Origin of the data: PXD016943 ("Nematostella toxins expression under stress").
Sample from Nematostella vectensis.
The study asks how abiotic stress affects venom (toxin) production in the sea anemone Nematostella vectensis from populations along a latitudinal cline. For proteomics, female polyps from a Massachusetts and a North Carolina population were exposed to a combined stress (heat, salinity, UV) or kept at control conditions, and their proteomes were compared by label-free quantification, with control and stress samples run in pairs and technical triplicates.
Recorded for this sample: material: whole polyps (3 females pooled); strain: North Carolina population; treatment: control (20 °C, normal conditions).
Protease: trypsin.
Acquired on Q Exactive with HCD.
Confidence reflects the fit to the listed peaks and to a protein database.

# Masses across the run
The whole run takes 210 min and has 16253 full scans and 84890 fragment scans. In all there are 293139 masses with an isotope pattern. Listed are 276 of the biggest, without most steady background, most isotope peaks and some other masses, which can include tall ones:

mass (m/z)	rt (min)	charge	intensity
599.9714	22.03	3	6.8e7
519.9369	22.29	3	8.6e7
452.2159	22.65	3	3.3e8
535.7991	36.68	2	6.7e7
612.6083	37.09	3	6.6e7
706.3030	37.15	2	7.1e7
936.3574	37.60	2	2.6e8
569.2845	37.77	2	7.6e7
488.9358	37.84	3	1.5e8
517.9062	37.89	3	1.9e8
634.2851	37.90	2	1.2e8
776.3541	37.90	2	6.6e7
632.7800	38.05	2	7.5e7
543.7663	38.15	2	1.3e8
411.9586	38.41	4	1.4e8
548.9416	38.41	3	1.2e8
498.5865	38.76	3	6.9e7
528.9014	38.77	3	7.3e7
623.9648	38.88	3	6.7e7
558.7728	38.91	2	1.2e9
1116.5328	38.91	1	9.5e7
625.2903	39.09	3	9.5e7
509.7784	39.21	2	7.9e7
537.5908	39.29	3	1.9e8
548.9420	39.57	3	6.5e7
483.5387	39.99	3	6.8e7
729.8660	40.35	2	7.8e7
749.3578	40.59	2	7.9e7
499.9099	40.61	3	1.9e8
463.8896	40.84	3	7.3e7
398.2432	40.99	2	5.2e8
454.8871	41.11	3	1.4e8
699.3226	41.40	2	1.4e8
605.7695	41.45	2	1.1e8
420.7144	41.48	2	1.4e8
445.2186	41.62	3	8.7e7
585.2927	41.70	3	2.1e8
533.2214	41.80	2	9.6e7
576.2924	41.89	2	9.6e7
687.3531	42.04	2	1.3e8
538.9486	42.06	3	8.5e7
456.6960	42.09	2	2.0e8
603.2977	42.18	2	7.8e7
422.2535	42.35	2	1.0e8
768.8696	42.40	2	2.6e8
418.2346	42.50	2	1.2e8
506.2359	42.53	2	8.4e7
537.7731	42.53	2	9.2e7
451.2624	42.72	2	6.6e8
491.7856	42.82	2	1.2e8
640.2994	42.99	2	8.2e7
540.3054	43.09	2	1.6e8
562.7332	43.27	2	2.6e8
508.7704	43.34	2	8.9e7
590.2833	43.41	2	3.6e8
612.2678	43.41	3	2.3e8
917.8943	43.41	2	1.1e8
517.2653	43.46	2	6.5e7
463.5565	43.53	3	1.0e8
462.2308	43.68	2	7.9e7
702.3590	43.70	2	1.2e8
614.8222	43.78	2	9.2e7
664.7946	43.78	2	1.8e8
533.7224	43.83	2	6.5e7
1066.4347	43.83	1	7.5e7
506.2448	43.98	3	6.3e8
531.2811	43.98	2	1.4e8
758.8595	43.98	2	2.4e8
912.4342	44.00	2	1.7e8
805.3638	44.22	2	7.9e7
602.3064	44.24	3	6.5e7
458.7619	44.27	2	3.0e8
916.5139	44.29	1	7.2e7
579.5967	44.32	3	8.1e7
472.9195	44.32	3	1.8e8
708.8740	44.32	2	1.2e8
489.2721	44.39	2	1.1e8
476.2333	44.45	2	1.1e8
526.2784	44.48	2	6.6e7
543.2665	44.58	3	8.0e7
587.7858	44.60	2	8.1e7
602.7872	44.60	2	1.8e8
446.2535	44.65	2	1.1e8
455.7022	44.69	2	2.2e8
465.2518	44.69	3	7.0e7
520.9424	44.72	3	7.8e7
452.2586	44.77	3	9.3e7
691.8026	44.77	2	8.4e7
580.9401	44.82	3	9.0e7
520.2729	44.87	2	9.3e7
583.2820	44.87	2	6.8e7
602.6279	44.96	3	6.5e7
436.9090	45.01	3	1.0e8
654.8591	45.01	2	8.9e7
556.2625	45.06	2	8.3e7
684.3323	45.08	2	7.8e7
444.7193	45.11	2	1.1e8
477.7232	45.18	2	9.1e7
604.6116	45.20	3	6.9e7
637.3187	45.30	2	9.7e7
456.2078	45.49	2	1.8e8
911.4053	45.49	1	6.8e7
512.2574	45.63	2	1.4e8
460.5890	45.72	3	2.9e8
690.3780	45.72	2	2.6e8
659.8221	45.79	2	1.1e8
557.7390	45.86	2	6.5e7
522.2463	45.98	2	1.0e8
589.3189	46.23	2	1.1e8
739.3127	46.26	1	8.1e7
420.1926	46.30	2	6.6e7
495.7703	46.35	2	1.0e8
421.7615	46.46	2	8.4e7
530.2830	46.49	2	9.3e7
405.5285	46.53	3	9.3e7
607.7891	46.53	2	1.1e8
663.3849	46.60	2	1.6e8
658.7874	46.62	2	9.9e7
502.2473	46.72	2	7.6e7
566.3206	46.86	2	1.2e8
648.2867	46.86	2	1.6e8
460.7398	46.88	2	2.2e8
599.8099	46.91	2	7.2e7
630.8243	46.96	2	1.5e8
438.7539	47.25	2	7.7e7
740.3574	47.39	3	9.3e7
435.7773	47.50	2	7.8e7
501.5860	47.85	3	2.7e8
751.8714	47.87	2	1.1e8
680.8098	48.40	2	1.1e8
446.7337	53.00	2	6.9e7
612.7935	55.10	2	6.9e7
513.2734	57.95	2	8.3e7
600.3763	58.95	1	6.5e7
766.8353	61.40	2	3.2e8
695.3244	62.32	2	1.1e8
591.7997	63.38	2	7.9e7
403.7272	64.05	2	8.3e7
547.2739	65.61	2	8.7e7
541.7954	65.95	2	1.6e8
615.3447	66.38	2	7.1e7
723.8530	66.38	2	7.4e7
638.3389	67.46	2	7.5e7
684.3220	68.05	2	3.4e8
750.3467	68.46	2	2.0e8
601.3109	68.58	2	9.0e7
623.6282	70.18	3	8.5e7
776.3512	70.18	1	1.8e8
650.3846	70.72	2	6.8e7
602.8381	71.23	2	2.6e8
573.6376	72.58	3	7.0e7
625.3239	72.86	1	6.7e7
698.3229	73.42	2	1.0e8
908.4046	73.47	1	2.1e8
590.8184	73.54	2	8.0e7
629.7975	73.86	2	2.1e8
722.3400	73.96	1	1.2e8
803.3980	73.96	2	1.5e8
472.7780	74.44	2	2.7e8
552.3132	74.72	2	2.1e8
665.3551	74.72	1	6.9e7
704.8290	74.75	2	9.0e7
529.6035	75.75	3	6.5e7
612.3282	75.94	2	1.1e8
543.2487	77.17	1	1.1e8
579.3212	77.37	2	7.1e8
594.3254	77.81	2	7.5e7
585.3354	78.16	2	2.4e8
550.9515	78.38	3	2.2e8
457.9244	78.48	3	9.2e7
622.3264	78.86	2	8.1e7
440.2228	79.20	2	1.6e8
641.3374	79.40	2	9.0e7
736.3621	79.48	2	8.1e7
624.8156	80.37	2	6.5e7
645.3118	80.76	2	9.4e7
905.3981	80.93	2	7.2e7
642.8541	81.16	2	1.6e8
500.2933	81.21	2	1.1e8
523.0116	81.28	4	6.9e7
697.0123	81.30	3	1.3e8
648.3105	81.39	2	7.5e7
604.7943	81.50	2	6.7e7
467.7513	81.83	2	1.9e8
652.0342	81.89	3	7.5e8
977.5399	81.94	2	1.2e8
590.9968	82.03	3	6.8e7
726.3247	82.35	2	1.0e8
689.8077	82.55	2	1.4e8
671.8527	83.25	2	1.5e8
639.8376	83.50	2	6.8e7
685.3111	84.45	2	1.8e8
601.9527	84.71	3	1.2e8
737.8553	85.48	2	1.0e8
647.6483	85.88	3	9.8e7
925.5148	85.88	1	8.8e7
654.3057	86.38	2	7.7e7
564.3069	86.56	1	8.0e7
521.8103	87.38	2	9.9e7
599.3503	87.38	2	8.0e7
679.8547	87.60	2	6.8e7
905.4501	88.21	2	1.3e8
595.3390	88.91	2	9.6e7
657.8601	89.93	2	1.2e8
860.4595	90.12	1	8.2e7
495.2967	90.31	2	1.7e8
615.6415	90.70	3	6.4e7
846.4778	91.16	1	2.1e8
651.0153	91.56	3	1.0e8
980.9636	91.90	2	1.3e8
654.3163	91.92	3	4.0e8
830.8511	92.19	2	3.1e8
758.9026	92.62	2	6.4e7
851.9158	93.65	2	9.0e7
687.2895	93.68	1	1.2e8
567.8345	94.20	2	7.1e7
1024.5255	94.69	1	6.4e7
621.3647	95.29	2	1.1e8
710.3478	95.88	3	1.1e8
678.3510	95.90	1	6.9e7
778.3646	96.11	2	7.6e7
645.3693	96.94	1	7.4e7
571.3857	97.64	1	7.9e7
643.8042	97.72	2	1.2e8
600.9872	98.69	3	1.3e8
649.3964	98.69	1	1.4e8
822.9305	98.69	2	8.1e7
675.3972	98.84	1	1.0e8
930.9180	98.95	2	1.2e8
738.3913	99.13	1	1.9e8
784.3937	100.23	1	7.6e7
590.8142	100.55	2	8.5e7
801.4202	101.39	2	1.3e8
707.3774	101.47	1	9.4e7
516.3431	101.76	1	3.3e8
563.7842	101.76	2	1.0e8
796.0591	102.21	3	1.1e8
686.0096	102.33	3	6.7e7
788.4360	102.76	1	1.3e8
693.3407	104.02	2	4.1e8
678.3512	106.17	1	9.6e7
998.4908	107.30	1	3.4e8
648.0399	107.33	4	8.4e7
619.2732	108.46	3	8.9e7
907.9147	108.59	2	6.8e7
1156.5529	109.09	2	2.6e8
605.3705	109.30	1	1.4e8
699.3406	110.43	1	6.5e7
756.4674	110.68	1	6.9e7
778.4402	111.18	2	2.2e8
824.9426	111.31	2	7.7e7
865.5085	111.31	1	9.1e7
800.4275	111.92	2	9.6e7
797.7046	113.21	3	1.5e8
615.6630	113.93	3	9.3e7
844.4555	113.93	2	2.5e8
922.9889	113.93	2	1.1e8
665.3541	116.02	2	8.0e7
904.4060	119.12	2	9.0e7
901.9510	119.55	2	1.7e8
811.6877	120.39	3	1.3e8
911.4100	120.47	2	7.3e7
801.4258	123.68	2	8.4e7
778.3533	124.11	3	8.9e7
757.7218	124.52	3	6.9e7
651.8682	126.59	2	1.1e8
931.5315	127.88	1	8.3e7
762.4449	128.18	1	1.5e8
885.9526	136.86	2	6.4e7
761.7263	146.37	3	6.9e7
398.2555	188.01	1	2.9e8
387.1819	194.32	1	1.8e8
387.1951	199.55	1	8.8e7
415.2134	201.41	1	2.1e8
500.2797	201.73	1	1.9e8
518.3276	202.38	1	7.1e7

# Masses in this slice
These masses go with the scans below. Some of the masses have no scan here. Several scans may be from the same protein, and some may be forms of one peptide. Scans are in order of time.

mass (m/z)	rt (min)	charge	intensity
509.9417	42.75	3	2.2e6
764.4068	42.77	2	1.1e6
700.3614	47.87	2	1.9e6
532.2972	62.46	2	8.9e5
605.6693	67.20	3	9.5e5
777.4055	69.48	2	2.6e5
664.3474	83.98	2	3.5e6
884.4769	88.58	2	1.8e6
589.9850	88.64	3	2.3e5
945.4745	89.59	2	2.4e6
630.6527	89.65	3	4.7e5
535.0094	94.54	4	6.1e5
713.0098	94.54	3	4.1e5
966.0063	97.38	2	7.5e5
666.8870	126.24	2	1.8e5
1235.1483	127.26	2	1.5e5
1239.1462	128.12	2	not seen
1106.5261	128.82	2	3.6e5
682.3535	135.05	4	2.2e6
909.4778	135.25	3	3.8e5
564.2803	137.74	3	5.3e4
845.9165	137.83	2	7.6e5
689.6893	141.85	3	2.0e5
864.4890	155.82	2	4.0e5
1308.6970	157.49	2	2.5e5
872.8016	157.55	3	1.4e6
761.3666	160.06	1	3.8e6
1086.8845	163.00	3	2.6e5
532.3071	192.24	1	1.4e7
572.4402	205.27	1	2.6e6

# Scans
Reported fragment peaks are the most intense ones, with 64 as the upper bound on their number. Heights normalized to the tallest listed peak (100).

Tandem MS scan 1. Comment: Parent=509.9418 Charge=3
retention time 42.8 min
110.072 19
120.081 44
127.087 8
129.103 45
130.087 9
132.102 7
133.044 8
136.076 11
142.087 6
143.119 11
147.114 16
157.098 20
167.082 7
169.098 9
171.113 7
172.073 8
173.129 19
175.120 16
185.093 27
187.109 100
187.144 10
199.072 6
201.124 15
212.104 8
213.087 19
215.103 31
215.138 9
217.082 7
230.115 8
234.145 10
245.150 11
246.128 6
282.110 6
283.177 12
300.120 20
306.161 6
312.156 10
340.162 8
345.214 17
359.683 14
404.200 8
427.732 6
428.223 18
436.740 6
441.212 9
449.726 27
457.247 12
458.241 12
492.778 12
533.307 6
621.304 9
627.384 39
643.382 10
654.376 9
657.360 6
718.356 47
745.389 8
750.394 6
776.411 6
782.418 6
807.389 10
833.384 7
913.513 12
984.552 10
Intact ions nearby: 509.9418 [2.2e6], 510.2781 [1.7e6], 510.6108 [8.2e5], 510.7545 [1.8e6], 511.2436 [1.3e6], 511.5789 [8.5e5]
Marked peaks: y(1) (147.11) | y(3) (345.21) | y(6) (627.38) | y(9) (913.51) | y(10) (984.55) | y(10)²⁺ (492.78) | y(13)²⁺ (657.36) | b(2) (215.10) | y(1)-H2O (129.10) | y(1)-NH3 (130.09) | a(2) (187.11) | int. AGT-H2O (212.10) | int. AGT (230.12) | int. PGK (283.18)
Top candidate: DVESIAGTQPGKPTK
Estimated probability: 0.90
Protein: Cadherin 1 (A0A4Y6A8A5)

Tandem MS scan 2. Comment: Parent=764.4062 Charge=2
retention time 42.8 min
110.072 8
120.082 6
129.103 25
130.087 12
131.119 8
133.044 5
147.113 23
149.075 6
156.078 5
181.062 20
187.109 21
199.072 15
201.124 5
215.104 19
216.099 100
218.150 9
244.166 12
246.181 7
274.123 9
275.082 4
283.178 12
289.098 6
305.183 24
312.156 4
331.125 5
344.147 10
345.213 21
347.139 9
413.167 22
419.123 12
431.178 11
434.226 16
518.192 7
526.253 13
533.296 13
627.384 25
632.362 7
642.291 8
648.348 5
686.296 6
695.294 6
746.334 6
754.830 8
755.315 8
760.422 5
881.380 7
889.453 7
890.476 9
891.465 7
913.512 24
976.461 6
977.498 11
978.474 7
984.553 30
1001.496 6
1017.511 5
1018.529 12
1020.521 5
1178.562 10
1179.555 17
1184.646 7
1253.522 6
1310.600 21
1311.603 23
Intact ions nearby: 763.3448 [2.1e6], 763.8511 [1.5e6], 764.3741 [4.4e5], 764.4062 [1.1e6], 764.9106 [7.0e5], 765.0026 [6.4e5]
Same neutral mass as scan 1, in a different charge state and at about the same time. The peaks in common include scan 1's b(2), y(1), y(3), y(6), y(9) and y(10).
Marked peaks: y(1) (147.11) | y(3) (345.21) | y(6) (627.38) | y(9) (913.51) | y(10) (984.55) | b(2) (215.10) | b(3) (344.15) | b(4) (431.18) | y(1)-H2O (129.10) | y(1)-NH3 (130.09) | y(13)-H2O²⁺ (648.35) | b(4)-H2O (413.17) | b(5)-H2O (526.25) | a(2) (187.11) | int. PGK (283.18)
Top candidate: DVESIAGTQPGKPTK
Estimated probability: 0.99
Protein: Cadherin 1 (A0A4Y6A8A5)

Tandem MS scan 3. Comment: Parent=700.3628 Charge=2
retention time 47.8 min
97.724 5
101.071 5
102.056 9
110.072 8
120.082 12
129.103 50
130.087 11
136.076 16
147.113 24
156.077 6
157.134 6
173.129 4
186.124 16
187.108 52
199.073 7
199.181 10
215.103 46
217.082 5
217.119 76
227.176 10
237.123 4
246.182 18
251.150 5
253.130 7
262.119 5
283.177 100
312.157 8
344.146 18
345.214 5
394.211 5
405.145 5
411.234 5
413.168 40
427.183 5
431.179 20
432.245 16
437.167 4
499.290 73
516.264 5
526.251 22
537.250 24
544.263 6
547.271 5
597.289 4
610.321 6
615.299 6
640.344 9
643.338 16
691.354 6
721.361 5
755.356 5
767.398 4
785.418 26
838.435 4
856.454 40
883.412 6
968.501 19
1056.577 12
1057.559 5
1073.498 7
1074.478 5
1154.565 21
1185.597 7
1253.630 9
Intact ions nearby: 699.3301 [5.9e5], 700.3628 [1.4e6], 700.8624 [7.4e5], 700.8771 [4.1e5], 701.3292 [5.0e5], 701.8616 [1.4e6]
Compared with scan 2, this peptide measures about 128.09 Da lighter. The peaks in common include scan 2's b(2), b(3) and b(4). Shifted by that mass: scan 2's y(6) to 499.29 (y(5) here), y(9) to 785.42 (y(8) here), y(10) to 856.45 (y(9) here).
Marked peaks: y(2) (217.12) | y(3) (345.21) | y(5) (499.29) | y(8) (785.42) | y(9) (856.45) | y(11) (1056.58) | b(2) (215.10) | b(3) (344.15) | b(4) (431.18) | b(5) (544.26) | b(6) (615.30) | y(1)-H2O (102.06) | y(6)-NH3 (610.32) | b(4)-H2O (413.17) | b(5)-H2O (526.25) | b(6)-H2O (597.29) | b(8)-H2O (755.36) | b(9)-H2O (883.41) | a(2) (187.11) | a(5) (516.26) | precursor-H2O²⁺ (691.35) | int. GK (186.12) | int. ES-H2O (199.07) | int. ES (217.08) | int. PGK (283.18) | int. QPGK (411.23) | immonium Q (101.07)
Top candidate: DVESIAGTQPGKPT
Estimated probability: 0.99
Protein: Cadherin 1 (A0A4Y6A8A5)

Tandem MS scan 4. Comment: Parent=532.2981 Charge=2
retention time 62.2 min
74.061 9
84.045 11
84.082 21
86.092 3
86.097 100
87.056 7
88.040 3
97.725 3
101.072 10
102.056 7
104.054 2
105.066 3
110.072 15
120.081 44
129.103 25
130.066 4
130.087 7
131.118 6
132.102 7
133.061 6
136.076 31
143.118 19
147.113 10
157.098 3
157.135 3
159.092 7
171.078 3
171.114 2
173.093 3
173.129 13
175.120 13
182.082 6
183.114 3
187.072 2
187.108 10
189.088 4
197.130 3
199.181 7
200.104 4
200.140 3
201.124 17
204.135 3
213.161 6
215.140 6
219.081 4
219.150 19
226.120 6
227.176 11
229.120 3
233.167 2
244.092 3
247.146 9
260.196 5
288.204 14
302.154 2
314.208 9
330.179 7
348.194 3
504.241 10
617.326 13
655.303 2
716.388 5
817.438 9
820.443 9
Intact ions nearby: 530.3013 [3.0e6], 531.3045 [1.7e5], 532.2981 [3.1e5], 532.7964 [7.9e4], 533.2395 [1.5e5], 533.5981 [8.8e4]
Marked peaks: y(1) (147.11) | y(2) (204.14) | y(5) (504.24) | y(6) (617.33) | y(7) (716.39) | y(8) (817.44) | b(2) (247.15) | b(3) (348.19) | y(1)-H2O (129.10) | y(1)-NH3 (130.09) | y(2)-NH3 (187.11) | b(3)-H2O (330.18) | a(2) (219.15) | int. TV-CO (173.13) | int. TV-H2O (183.11) | int. TV (201.12) | int. VI (213.16) | int. TVI (314.21) | immonium T (74.06) | immonium K-NH3 (84.08) | immonium L/I (86.10) | immonium N (87.06) | immonium D (88.04) | immonium F (120.08)
Top candidate: VFTVIANDGK
Estimated probability: 0.99
Protein: Cadherin 1 (A0A4Y6A8A5)

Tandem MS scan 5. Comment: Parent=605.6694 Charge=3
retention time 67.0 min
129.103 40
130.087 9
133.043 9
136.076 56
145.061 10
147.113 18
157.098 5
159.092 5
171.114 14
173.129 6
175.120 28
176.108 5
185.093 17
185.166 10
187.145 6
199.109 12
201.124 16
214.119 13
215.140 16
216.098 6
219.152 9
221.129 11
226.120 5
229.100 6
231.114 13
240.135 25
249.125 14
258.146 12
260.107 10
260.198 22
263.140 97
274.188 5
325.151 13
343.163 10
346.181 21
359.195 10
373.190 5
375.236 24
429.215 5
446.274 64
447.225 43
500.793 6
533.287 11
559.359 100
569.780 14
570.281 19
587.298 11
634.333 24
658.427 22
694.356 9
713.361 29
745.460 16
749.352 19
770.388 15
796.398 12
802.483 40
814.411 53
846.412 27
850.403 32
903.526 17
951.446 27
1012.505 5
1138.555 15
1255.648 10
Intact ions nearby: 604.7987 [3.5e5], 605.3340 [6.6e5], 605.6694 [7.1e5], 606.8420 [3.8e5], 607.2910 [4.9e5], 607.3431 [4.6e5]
Marked peaks: y(1) (175.12) | y(2) (274.19) | y(3) (375.24) | y(4) (446.27) | y(5) (559.36) | y(6) (658.43) | y(7) (745.46) | y(8) (802.48) | y(9) (903.53) | y(10)²⁺ (500.79) | b(2) (214.12) | b(6) (713.36) | b(7) (814.41) | b(9) (1012.51) | b(7)-H2O (796.40) | b(8)-H2O²⁺ (447.23) | b(11)-H2O (1138.56) | b(11)-H2O²⁺ (569.78) | int. GS (145.06) | int. TP-CO (171.11) | int. TV-CO (173.13) | int. TP (199.11) | int. TV (201.12) | int. PTGS (343.16) | b(11)-H2O²⁺+i (570.28)
Top candidate: VNVREDTPTGSVIATVR via the M+1 peak
Estimated probability: 0.99
Protein: Cadherin 1 (A0A4Y6A8A5)

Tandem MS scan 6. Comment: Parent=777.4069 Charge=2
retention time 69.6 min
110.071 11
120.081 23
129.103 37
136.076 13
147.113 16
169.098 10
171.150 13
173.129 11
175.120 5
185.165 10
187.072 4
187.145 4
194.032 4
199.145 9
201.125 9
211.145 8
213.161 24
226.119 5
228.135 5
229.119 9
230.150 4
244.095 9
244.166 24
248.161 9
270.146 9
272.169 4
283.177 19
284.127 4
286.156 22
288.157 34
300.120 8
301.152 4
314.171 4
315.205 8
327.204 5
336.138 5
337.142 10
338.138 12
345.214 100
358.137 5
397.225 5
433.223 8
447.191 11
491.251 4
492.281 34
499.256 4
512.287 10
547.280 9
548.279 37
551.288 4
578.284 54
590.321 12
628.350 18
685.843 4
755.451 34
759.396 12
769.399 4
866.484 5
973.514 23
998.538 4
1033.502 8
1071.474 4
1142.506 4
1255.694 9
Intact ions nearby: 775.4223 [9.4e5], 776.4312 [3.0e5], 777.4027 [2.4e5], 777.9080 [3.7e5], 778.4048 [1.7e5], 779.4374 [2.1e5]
Marked peaks: y(1) (147.11) | y(2) (244.17) | y(3) (315.21) | y(7) (755.45) | y(9) (998.54) | b(2) (199.15) | b(3) (314.17) | y(1)-H2O (129.10) | y(8)-NH3 (866.48) | y(10)-NH3²⁺ (548.28) | a(2) (171.15) | int. DQN (358.14) | int. PPVFA (512.29) | immonium F (120.08)
Top candidate: VVDQNDQPPVFAPK
Estimated probability: 0.99
Protein: Cadherin 1 (A0A4Y6A8A5)

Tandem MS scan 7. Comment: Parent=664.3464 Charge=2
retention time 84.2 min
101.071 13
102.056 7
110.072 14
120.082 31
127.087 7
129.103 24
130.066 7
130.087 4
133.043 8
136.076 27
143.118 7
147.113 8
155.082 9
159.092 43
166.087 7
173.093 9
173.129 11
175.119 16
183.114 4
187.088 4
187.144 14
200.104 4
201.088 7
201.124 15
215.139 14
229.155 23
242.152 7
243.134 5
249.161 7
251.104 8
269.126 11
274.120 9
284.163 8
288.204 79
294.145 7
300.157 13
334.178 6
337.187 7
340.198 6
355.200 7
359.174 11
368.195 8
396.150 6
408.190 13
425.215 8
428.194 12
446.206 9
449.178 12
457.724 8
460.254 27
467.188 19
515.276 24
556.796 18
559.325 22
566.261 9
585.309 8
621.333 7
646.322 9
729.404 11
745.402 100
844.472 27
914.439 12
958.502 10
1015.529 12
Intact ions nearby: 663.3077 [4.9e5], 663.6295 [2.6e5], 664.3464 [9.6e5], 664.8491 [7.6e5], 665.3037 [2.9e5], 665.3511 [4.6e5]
Marked peaks: y(1) (175.12) | y(2) (288.20) | y(4) (460.25) | y(5) (559.33) | y(6) (745.40) | y(7) (844.47) | y(8) (958.50) | y(9) (1015.53) | y(10)²⁺ (556.80) | y(11)²⁺ (585.31) | b(6)-NH3 (467.19) | b(7)-NH3 (566.26) | int. GP-CO (127.09) | int. GP (155.08) | int. PGN (269.13) | int. PGNV (368.20) | immonium W (159.09)
Top candidate: ASGPGNVWVGDIR
Estimated probability: 0.99
Protein: Cadherin 1 (A0A4Y6A8A5)

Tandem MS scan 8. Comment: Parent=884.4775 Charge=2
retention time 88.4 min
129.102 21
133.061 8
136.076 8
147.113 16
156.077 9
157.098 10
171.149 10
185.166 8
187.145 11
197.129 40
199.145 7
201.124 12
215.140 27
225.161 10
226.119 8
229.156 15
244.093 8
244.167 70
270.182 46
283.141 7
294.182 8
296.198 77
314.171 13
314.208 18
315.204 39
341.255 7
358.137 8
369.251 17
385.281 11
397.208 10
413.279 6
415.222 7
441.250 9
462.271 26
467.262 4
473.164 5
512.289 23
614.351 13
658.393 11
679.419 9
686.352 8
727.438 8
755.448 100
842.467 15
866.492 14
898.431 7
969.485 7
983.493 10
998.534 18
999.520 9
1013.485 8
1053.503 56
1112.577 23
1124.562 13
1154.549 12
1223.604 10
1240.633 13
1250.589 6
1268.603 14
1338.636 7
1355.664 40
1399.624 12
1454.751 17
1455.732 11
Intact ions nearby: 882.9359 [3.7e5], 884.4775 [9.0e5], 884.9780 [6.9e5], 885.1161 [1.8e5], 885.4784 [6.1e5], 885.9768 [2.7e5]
Against scan 6, this peptide measures about 214.14 Da heavier. Recurring here: scan 6's y(1), y(2), y(3), y(7) and y(9). Moved by the same mass: that scan's b(2) to 413.28 (b(4) here).
Marked peaks: y(1) (147.11) | y(2) (244.17) | y(3) (315.20) | y(4) (462.27) | y(6) (658.39) | y(7) (755.45) | y(9) (998.53) | y(10) (1112.58) | y(11) (1240.63) | y(12) (1355.66) | b(2) (215.14) | b(3) (314.21) | b(4) (413.28) | b(9) (1013.49) | y(1)-H2O (129.10) | y(11)-NH3 (1223.60) | y(12)-NH3 (1338.64) | b(2)-H2O (197.13) | b(3)-H2O (296.20) | a(2) (187.15) | a(4) (385.28) | int. VV-CO (171.15) | int. VV (199.15) | int. TV (201.12) | int. QP (226.12) | int. DQ (244.09) | int. PPV (294.18) | int. VVD (314.17) | int. DQN (358.14) | int. TVVD (415.22) | int. PPVF (441.25) | int. DQND (473.16) | int. PPVFA (512.29)
Top candidate: ITVVDQNDQPPVFAPK
Estimated probability: 0.99
Protein: Cadherin 1 (A0A4Y6A8A5)

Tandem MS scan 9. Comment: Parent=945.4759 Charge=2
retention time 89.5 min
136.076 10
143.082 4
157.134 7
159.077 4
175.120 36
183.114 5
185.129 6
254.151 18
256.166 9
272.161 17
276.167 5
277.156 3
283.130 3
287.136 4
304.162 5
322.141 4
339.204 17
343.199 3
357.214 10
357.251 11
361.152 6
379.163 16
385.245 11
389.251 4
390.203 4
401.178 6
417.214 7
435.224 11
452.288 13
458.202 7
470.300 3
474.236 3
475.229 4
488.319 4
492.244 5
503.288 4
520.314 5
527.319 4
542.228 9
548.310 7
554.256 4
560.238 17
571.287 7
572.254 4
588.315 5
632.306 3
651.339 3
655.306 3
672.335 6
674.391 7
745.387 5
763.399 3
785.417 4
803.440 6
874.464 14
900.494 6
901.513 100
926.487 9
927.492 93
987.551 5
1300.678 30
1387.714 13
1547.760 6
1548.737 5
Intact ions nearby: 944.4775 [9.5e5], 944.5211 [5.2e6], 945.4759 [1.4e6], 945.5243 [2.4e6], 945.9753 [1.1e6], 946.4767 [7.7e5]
Marked peaks: y(1) (175.12) | y(2) (276.17) | y(3) (389.25) | y(4) (488.32) | y(6) (674.39) | y(7) (803.44) | y(8) (874.46) | y(9) (987.55) | y(12) (1300.68) | y(13) (1387.71) | y(14) (1547.76) | b(2) (185.13) | b(4) (343.20) | y(7)-H2O (785.42) | b(6)-H2O (572.25) | a(2) (157.13) | int. IGT-H2O (254.15) | int. IGT (272.16)
Top candidate: AIGTC(cam)SPTDIAEGEVITR
Estimated probability: 0.99
Protein: Cadherin 1 (A0A4Y6A8A5)

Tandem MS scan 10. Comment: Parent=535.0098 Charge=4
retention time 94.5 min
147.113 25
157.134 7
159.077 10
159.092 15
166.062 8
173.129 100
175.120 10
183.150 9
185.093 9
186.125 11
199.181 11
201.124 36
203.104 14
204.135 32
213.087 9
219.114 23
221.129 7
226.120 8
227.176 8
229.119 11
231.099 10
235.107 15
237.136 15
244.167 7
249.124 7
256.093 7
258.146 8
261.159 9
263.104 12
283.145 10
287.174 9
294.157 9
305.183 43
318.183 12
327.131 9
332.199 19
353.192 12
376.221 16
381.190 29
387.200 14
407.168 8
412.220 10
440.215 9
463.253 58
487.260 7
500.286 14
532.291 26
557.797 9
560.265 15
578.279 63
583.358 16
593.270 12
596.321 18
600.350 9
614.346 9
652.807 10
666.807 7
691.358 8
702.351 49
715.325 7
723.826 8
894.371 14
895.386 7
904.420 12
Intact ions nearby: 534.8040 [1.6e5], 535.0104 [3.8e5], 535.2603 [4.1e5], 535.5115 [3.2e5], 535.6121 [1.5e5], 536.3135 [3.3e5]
Marked peaks: y(1) (147.11) | y(2) (204.14) | y(3) (305.18) | y(4) (376.22) | y(5) (463.25) | y(6) (578.28) | y(7) (691.36) | b(4) (381.19) | b(6) (593.27) | b(8) (894.37) | b(11)²⁺ (666.81) | b(12)²⁺ (723.83) | y(2)-H2O (186.13) | y(3)-H2O (287.17) | y(6)-H2O (560.27) | b(3)-H2O (226.12) | a(4) (353.19) | int. GVH (294.16) | immonium W (159.09)
Top candidate: SGVHPDWDKYFNIDSATGK
Estimated probability: 0.99
Protein: Cadherin 1 (A0A4Y6A8A5)

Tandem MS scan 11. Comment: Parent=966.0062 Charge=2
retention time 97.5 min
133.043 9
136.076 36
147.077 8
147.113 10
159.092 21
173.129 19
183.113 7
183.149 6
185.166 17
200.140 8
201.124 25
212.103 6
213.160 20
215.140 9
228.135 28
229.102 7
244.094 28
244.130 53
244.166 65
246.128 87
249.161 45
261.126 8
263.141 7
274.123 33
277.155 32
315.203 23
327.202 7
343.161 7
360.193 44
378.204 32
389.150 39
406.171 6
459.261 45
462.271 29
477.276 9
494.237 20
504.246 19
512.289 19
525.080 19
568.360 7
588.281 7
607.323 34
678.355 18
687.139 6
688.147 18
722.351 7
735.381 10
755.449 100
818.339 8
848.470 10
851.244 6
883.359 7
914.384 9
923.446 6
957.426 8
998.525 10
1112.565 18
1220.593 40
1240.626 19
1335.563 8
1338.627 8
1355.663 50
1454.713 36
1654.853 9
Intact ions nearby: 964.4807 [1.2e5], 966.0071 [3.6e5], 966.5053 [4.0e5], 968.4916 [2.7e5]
Relative to scan 8, this peptide measures about 163.06 Da heavier. Recurring here: scan 8's y(2), y(3), y(4), y(7), y(9), y(10), y(11) and y(12). Moved by the same mass: scan 8's b(2) to 378.20 (b(3) here), b(3) to 477.28 (b(4) here).
Marked peaks: y(1) (147.11) | y(2) (244.17) | y(3) (315.20) | y(4) (462.27) | y(7) (755.45) | y(9) (998.53) | y(10) (1112.57) | y(11) (1240.63) | y(12) (1355.66) | y(13) (1454.71) | y(15) (1654.85) | b(2) (277.16) | b(3) (378.20) | b(4) (477.28) | y(12)-NH3 (1338.63) | b(3)-H2O (360.19) | b(4)-H2O (459.26) | a(2) (249.16) | int. TV-CO (173.13) | int. TV-H2O (183.11) | int. TV (201.12) | int. IT (215.14) | int. DQ (244.09) | int. VDQ (343.16) | int. PPVFA (512.29) | immonium Y (136.08)
Top candidate: YITVVDQNDQPPVFAPK
Estimated probability: 0.99
Protein: Cadherin 1 (A0A4Y6A8A5)

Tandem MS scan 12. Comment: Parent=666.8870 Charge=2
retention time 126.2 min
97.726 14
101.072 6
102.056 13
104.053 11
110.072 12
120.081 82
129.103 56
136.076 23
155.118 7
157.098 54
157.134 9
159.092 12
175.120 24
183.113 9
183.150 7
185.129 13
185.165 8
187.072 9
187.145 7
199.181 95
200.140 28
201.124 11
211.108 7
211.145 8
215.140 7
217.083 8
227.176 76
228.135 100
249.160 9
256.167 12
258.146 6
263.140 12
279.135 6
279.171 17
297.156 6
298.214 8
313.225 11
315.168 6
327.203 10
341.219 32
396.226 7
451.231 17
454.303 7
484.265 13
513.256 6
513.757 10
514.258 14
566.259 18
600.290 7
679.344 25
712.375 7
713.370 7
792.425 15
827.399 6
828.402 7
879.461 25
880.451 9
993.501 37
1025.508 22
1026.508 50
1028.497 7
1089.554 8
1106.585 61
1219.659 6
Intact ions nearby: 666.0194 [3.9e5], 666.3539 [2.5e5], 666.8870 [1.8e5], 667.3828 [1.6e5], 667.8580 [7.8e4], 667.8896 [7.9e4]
Marked peaks: y(1) (175.12) | y(3) (451.23) | y(4) (566.26) | y(5) (679.34) | y(6) (792.43) | y(7) (879.46) | y(8) (993.50) | y(9) (1106.59) | y(10) (1219.66) | b(2) (227.18) | b(4) (454.30) | y(9)-NH3 (1089.55) | a(2) (199.18) | int. LNS-H2O (297.16) | int. LNS (315.17) | int. LLN (341.22) | immonium E (102.06) | immonium F (120.08)
Top candidate: ILLNSLLDFER
Estimated probability: 0.99
Protein: Cadherin 1 (A0A4Y6A8A5)

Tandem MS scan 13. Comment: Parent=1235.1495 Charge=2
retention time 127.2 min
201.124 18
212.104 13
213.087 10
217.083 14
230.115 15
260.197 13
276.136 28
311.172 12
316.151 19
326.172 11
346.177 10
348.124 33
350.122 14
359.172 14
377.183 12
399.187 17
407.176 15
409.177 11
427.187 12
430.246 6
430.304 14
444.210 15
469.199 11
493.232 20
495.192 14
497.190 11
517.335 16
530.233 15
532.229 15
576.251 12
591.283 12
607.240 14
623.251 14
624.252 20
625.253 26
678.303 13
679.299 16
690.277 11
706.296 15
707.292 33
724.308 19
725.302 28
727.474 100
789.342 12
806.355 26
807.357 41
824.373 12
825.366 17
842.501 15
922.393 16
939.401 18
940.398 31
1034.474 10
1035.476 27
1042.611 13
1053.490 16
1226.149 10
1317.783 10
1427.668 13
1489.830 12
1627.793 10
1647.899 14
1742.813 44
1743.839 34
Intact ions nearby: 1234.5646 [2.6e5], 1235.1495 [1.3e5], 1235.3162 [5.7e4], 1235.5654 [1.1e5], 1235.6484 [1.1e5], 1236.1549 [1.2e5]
Marked peaks: y(2) (260.20) | y(4) (430.30) | y(5) (517.34) | y(7) (727.47) | y(8) (842.50) | y(10) (1042.61) | y(12) (1317.78) | y(14) (1489.83) | y(16) (1647.90) | b(2) (201.12) | b(4) (493.23) | b(13) (1427.67) | b(15) (1627.79) | b(16) (1742.81) | b(3)-H2O (346.18) | precursor-H2O²⁺ (1226.15) | int. SID (316.15) | int. IDP (326.17)
Top candidate: LSYELTDSAGDKFSIDPLSGLIK
Estimated probability: 0.99
Protein: Cadherin 1 (A0A4Y6A8A5)

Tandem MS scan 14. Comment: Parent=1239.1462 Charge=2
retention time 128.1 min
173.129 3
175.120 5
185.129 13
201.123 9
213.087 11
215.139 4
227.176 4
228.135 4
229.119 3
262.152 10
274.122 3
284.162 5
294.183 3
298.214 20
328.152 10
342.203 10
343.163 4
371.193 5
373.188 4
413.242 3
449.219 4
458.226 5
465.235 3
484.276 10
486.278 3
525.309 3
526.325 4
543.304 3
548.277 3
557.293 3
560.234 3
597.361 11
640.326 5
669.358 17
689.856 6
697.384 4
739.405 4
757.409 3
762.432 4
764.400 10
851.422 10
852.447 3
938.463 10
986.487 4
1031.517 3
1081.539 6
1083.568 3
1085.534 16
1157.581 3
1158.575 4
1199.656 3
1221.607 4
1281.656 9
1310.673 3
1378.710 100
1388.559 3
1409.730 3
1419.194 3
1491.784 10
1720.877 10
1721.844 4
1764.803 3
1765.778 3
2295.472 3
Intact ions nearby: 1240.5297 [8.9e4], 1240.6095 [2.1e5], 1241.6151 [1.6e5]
Marked peaks: y(1) (175.12) | y(2) (262.15) | y(6) (764.40) | y(7) (851.42) | y(8) (938.46) | y(9) (1085.53) | y(11) (1281.66) | y(12) (1378.71) | y(12)²⁺ (689.86) | y(13) (1491.78) | y(15) (1720.88) | b(2) (201.12) | b(7) (757.41) | b(9) (986.49) | y(3)-H2O (373.19) | b(3)-H2O (284.16) | b(5)-H2O (525.31) | b(6)-H2O (640.33) | b(7)-H2O (739.41) | a(2) (173.13) | int. TI (215.14) | int. DL (229.12) | int. PPV (294.18) | int. QDV (343.16) | int. TIQD (458.23)
Top candidate: TVTIQDVNDLPPVFSSPLYESR
Estimated probability: 0.99
Protein: Cadherin 1 (A0A4Y6A8A5)

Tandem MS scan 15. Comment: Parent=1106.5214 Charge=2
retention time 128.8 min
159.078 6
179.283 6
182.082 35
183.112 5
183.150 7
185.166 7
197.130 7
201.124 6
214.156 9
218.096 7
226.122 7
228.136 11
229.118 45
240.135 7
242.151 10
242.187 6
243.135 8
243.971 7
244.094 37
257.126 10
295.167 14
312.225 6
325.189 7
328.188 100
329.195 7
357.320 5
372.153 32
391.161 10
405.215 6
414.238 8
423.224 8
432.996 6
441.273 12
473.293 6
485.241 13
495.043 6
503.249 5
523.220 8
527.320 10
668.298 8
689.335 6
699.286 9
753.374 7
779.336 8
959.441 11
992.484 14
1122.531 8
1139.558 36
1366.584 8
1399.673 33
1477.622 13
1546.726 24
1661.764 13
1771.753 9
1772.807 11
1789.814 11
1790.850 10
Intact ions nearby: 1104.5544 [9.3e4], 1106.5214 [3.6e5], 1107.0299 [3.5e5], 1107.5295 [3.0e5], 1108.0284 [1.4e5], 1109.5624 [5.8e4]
Marked peaks: y(1) (182.08) | y(2) (295.17) | y(3) (423.22) | y(14) (1771.75) | b(2) (229.12) | b(3) (328.19) | b(4) (441.27) | b(9) (992.48) | b(10) (1139.56) | b(12) (1399.67) | b(13) (1546.73) | b(14) (1661.76) | b(15) (1789.81) | b(16)²⁺ (959.44) | y(3)-H2O (405.22) | b(10)-NH3 (1122.53) | b(15)-NH3 (1772.81) | a(2) (201.12) | int. QL-CO (214.16) | int. IN (228.14) | int. QL (242.15) | int. DQ (244.09) | int. QQ (257.13) | int. DQQ (372.15) | int. FDQ (391.16) | int. PYFD (523.22) | int. PYFDQQ (779.34)
Top candidate: IDVINANDHFPYFDQQLY
Estimated probability: 0.90
Protein: Cadherin 1 (A0A4Y6A8A5)

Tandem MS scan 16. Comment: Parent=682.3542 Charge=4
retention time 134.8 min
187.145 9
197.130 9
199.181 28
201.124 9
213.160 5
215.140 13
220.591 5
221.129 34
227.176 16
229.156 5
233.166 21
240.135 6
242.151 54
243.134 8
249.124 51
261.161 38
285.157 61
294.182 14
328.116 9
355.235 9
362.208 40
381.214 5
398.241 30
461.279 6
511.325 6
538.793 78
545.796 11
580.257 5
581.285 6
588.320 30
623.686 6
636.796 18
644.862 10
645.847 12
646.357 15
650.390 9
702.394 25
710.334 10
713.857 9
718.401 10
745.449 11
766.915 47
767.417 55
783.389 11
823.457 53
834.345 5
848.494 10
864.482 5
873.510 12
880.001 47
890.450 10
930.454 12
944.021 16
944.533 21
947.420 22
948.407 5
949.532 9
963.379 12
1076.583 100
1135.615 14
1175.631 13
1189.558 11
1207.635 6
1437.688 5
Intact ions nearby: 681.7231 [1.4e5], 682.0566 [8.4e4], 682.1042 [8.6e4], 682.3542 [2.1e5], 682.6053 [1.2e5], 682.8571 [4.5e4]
Marked peaks: y(2) (294.18) | y(5) (650.39) | y(7) (864.48) | y(9) (1076.58) | y(9)²⁺ (538.79) | y(10) (1175.63) | y(10)²⁺ (588.32) | y(11)²⁺ (644.86) | y(12)²⁺ (718.40) | b(3) (242.15) | b(9) (947.42) | b(11) (1189.56) | b(13) (1437.69) | b(12)-H2O²⁺ (636.80) | b(13)-H2O²⁺ (710.33) | int. PDD (328.12) | int. ITF (362.21) | int. TFIV (461.28)
Top candidate: LGAFDRDGDEITFIVPDDVKDLFK via the M+1 peak
Estimated probability: 0.90
Protein: Cadherin 1 (A0A4Y6A8A5)

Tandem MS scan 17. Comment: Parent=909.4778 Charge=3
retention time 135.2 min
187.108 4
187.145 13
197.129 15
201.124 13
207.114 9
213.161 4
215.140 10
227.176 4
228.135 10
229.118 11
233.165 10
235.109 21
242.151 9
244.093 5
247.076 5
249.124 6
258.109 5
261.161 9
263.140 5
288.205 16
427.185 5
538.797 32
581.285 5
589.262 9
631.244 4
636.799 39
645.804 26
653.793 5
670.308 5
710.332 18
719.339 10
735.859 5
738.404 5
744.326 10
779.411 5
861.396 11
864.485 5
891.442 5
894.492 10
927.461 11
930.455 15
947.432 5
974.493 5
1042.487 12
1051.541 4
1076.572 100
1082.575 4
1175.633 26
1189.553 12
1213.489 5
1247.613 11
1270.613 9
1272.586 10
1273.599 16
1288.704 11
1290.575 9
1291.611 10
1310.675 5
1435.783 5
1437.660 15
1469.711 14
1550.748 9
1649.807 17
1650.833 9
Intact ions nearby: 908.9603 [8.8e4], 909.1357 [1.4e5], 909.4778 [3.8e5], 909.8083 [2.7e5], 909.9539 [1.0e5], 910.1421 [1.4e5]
Marked peaks: y(7) (864.49) | y(9) (1076.57) | y(10) (1175.63) | y(11) (1288.70) | y(12) (1435.78) | b(3) (242.15) | b(9) (947.43) | b(11) (1189.55) | b(12) (1290.58) | b(12)²⁺ (645.80) | b(13) (1437.66) | b(13)²⁺ (719.34) | b(14) (1550.75) | b(15) (1649.81) | b(12)-H2O (1272.59) | b(12)-H2O²⁺ (636.80) | b(13)-H2O²⁺ (710.33) | int. IT-CO (187.15) | int. VP (197.13) | int. DL-CO (201.12) | int. IV (213.16) | int. IT (215.14) | int. DL (229.12) | int. FI-CO (233.17) | int. TF (249.12) | int. FI (261.16) | int. VPDD (427.19) | int. PDDVKD (670.31) | b(12)-H2O+i (1273.60)
Top candidate: LGAFDRDGDEITFIVPDDVKDLFK via the M+1 peak
Estimated probability: 0.90
Protein: Cadherin 1 (A0A4Y6A8A5)

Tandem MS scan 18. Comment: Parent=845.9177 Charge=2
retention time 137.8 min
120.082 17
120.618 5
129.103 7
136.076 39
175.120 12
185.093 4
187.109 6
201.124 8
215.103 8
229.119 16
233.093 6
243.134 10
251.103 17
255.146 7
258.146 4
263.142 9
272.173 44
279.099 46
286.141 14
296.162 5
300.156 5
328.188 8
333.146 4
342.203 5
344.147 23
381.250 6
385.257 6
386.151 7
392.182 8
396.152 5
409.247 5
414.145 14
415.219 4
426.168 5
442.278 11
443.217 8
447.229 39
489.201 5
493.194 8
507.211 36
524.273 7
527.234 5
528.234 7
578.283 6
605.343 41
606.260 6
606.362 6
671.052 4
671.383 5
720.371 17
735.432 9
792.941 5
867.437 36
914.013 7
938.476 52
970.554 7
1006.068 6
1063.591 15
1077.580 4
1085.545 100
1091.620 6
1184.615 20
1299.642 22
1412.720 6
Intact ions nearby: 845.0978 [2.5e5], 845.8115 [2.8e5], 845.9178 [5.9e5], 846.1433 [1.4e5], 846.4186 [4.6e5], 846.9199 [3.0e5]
Marked peaks: y(1) (175.12) | y(2) (272.17) | y(3) (385.26) | y(4) (442.28) | y(5) (605.34) | y(6) (720.37) | y(7) (867.44) | y(8) (938.48) | y(9) (1085.55) | y(10) (1184.62) | y(11) (1299.64) | y(12) (1412.72) | b(2) (279.10) | b(3) (392.18) | b(4) (507.21) | y(2)-NH3 (255.15) | b(4)-H2O (489.20) | a(2) (251.10) | int. DV-CO (187.11) | int. DL-CO (201.12) | int. DV (215.10) | int. DL (229.12) | int. LDV (328.19) | int. DLD (344.15) | int. FDY (426.17) | int. DLDV (443.22) | immonium F (120.08) | immonium Y (136.08)
Top candidate: YDLDVFAFDYGIPR
Estimated probability: 0.99
Protein: Cadherin 1 (A0A4Y6A8A5)

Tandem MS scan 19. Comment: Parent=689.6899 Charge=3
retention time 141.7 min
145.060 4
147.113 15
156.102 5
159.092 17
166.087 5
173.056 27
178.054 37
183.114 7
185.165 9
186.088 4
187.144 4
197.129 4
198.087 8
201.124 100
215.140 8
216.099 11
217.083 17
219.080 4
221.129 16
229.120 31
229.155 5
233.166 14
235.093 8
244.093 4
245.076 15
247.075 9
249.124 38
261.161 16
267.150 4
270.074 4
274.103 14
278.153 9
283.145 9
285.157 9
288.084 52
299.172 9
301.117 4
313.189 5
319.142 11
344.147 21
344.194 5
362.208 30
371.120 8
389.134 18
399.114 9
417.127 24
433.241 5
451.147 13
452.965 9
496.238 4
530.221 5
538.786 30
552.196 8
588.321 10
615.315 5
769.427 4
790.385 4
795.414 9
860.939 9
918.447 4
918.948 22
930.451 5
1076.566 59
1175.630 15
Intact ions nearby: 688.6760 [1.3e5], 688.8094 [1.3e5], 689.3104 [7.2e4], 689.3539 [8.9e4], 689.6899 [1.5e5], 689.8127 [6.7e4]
Marked peaks: y(1) (147.11) | y(9) (1076.57) | y(9)²⁺ (538.79) | y(10) (1175.63) | y(10)²⁺ (588.32) | b(2) (173.06) | b(3) (288.08) | b(4) (417.13) | b(3)-H2O (270.07) | b(4)-H2O (399.11) | a(2) (145.06) | a(4) (389.13) | int. ITF (362.21)
Top candidate: DGDEITFIVPDDVKDLFK via the M+1 peak
Estimated probability: 0.90
Protein: Cadherin 1 (A0A4Y6A8A5)

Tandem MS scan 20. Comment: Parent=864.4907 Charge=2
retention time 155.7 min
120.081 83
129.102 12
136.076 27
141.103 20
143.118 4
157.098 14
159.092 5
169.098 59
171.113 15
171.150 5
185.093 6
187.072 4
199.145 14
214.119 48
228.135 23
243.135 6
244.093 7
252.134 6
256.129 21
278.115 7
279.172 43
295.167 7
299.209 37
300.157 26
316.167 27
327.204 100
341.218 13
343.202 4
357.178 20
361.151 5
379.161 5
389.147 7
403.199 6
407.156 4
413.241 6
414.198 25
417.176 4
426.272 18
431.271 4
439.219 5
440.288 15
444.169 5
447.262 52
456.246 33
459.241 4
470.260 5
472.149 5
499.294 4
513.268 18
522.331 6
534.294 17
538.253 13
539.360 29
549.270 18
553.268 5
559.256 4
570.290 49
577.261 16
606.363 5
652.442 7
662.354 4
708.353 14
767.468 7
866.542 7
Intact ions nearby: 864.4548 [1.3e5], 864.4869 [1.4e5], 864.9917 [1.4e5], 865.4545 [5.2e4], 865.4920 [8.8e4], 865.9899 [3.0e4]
Marked peaks: y(2) (279.17) | y(4) (447.26) | y(5) (534.29) | b(2) (199.15) | b(4) (426.27) | b(5) (539.36) | b(6) (652.44) | b(7) (767.47) | b(8) (866.54) | b(5)-NH3 (522.33) | a(2) (171.15) | int. SPA (256.13) | int. PAF (316.17) | int. VIN (327.20) | int. INI (341.22) | int. SPAF (403.20) | int. VINI (440.29) | int. NIID (456.25) | immonium F (120.08)
Top candidate: VVINIIDVNDVSPAFL
Estimated probability: 0.99
Protein: Cadherin 1 (A0A4Y6A8A5)

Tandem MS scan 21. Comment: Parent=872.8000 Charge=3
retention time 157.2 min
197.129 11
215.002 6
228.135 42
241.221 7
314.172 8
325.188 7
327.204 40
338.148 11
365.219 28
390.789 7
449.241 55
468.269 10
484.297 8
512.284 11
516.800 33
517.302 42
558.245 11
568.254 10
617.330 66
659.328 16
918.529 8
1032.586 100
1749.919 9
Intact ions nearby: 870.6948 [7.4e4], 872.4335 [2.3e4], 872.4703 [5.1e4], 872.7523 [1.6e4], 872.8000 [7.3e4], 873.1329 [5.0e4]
Marked peaks: y(8)²⁺ (468.27) | y(9) (1032.59) | y(9)²⁺ (516.80) | b(2) (228.14) | b(3) (327.20) | int. VP (197.13) | y(9)²⁺+i (517.30)
Top candidate: INVIDVNDNGPWFVPPFFVGQIK via the M+1 peak
Estimated probability: 0.50
Could also be: INVIDVNDN(deam)GPWFVPPFFVGQIK (0.05); another sequence or form (0.45)
Protein: Cadherin 1 (A0A4Y6A8A5), if the peptide is right

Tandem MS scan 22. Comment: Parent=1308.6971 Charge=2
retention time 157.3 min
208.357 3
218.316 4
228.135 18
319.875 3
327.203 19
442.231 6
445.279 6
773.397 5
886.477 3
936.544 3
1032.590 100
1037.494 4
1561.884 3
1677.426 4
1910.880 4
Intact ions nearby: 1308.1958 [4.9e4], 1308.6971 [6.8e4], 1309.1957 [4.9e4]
Marked peaks: y(4) (445.28) | y(9) (1032.59) | b(2) (228.14) | b(3) (327.20) | b(10)-NH3 (1037.49) | int. NVID (442.23)
Top candidate: INVIDVNDNGPWFVPPFFVGQIK via the M+1 peak
Estimated probability: 0.55
Could also be: another sequence or form (0.45)
Protein: Cadherin 1 (A0A4Y6A8A5), if the peptide is right

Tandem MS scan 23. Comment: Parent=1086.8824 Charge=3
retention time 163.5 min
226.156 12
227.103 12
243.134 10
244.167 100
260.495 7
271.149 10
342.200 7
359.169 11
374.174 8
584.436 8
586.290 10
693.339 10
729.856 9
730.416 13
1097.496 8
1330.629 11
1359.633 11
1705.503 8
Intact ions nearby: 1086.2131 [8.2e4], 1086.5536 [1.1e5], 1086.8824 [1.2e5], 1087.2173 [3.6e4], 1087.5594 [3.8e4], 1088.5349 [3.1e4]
Marked peaks: y(2) (244.17) | y(6) (730.42) | y(12) (1330.63) | b(11) (1097.50) | b(13) (1359.63) | y(2)-H2O (226.16) | int. PE (227.10) | int. IE (243.13) | int. PEF (374.17)
Top candidate: GMPPLQGDETAYVVIEILDANDNAPEFIPK via the M+2 peak
Estimated probability: 0.60
Could also be: another sequence or form (0.40)
Protein: Cadherin 1 (A0A4Y6A8A5), if the peptide is right

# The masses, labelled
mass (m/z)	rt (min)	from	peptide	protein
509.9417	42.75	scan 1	DVESIAGTQPGKPTK	Cadherin 1 (A0A4Y6A8A5)
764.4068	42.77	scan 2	DVESIAGTQPGKPTK	Cadherin 1 (A0A4Y6A8A5)
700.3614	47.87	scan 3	DVESIAGTQPGKPT	Cadherin 1 (A0A4Y6A8A5)
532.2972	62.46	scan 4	VFTVIANDGK	Cadherin 1 (A0A4Y6A8A5)
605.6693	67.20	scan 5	VNVREDTPTGSVIATVR via the M+1 peak	Cadherin 1 (A0A4Y6A8A5)
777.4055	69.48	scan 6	VVDQNDQPPVFAPK	Cadherin 1 (A0A4Y6A8A5)
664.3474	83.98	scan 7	ASGPGNVWVGDIR	Cadherin 1 (A0A4Y6A8A5)
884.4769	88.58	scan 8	ITVVDQNDQPPVFAPK	Cadherin 1 (A0A4Y6A8A5)
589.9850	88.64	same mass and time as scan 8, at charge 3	ITVVDQNDQPPVFAPK	Cadherin 1 (A0A4Y6A8A5)
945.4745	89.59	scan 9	AIGTC(cam)SPTDIAEGEVITR	Cadherin 1 (A0A4Y6A8A5)
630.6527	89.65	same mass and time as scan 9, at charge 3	AIGTC(cam)SPTDIAEGEVITR	Cadherin 1 (A0A4Y6A8A5)
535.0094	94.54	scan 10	SGVHPDWDKYFNIDSATGK	Cadherin 1 (A0A4Y6A8A5)
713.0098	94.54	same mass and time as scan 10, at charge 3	SGVHPDWDKYFNIDSATGK	Cadherin 1 (A0A4Y6A8A5)
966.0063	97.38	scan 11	YITVVDQNDQPPVFAPK	Cadherin 1 (A0A4Y6A8A5)
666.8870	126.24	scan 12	ILLNSLLDFER	Cadherin 1 (A0A4Y6A8A5)
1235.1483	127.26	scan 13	LSYELTDSAGDKFSIDPLSGLIK	Cadherin 1 (A0A4Y6A8A5)
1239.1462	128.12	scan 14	TVTIQDVNDLPPVFSSPLYESR	Cadherin 1 (A0A4Y6A8A5)
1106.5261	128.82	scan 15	IDVINANDHFPYFDQQLY	Cadherin 1 (A0A4Y6A8A5)
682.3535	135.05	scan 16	LGAFDRDGDEITFIVPDDVKDLFK via the M+1 peak	Cadherin 1 (A0A4Y6A8A5)
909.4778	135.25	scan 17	LGAFDRDGDEITFIVPDDVKDLFK via the M+1 peak	Cadherin 1 (A0A4Y6A8A5)
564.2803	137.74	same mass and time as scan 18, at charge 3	YDLDVFAFDYGIPR	Cadherin 1 (A0A4Y6A8A5)
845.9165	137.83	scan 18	YDLDVFAFDYGIPR	Cadherin 1 (A0A4Y6A8A5)
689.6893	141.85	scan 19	DGDEITFIVPDDVKDLFK via the M+1 peak	Cadherin 1 (A0A4Y6A8A5)
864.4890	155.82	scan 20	VVINIIDVNDVSPAFL	Cadherin 1 (A0A4Y6A8A5)
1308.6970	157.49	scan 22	INVIDVNDNGPWFVPPFFVGQIK via the M+1 peak (uncertain)	Cadherin 1 (A0A4Y6A8A5), if the peptide is right
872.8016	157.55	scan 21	INVIDVNDNGPWFVPPFFVGQIK via the M+1 peak (uncertain)	Cadherin 1 (A0A4Y6A8A5), if the peptide is right
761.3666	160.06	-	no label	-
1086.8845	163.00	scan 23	GMPPLQGDETAYVVIEILDANDNAPEFIPK via the M+2 peak (uncertain)	Cadherin 1 (A0A4Y6A8A5), if the peptide is right
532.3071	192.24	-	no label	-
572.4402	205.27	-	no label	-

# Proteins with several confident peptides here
- Scans 1, 2, 3, 4, 5, 6, 7, 8, 9, 10, 11, 12, 13, 14, 15, 16, 17, 18, 19 and 20: 18 peptides of Cadherin 1 (A0A4Y6A8A5). These scans cover residues 1362-1380, 1643-1684, 1740-1756, 1905-1918, 1993-2003, 2030-2047, 2439-2453, 2558-2573, 2661-2677, 2765-2786, 2829-2841, 2856-2865 and 2924-2946 of its 4356 residues. Scans 21, 22 and 23 may belong here too.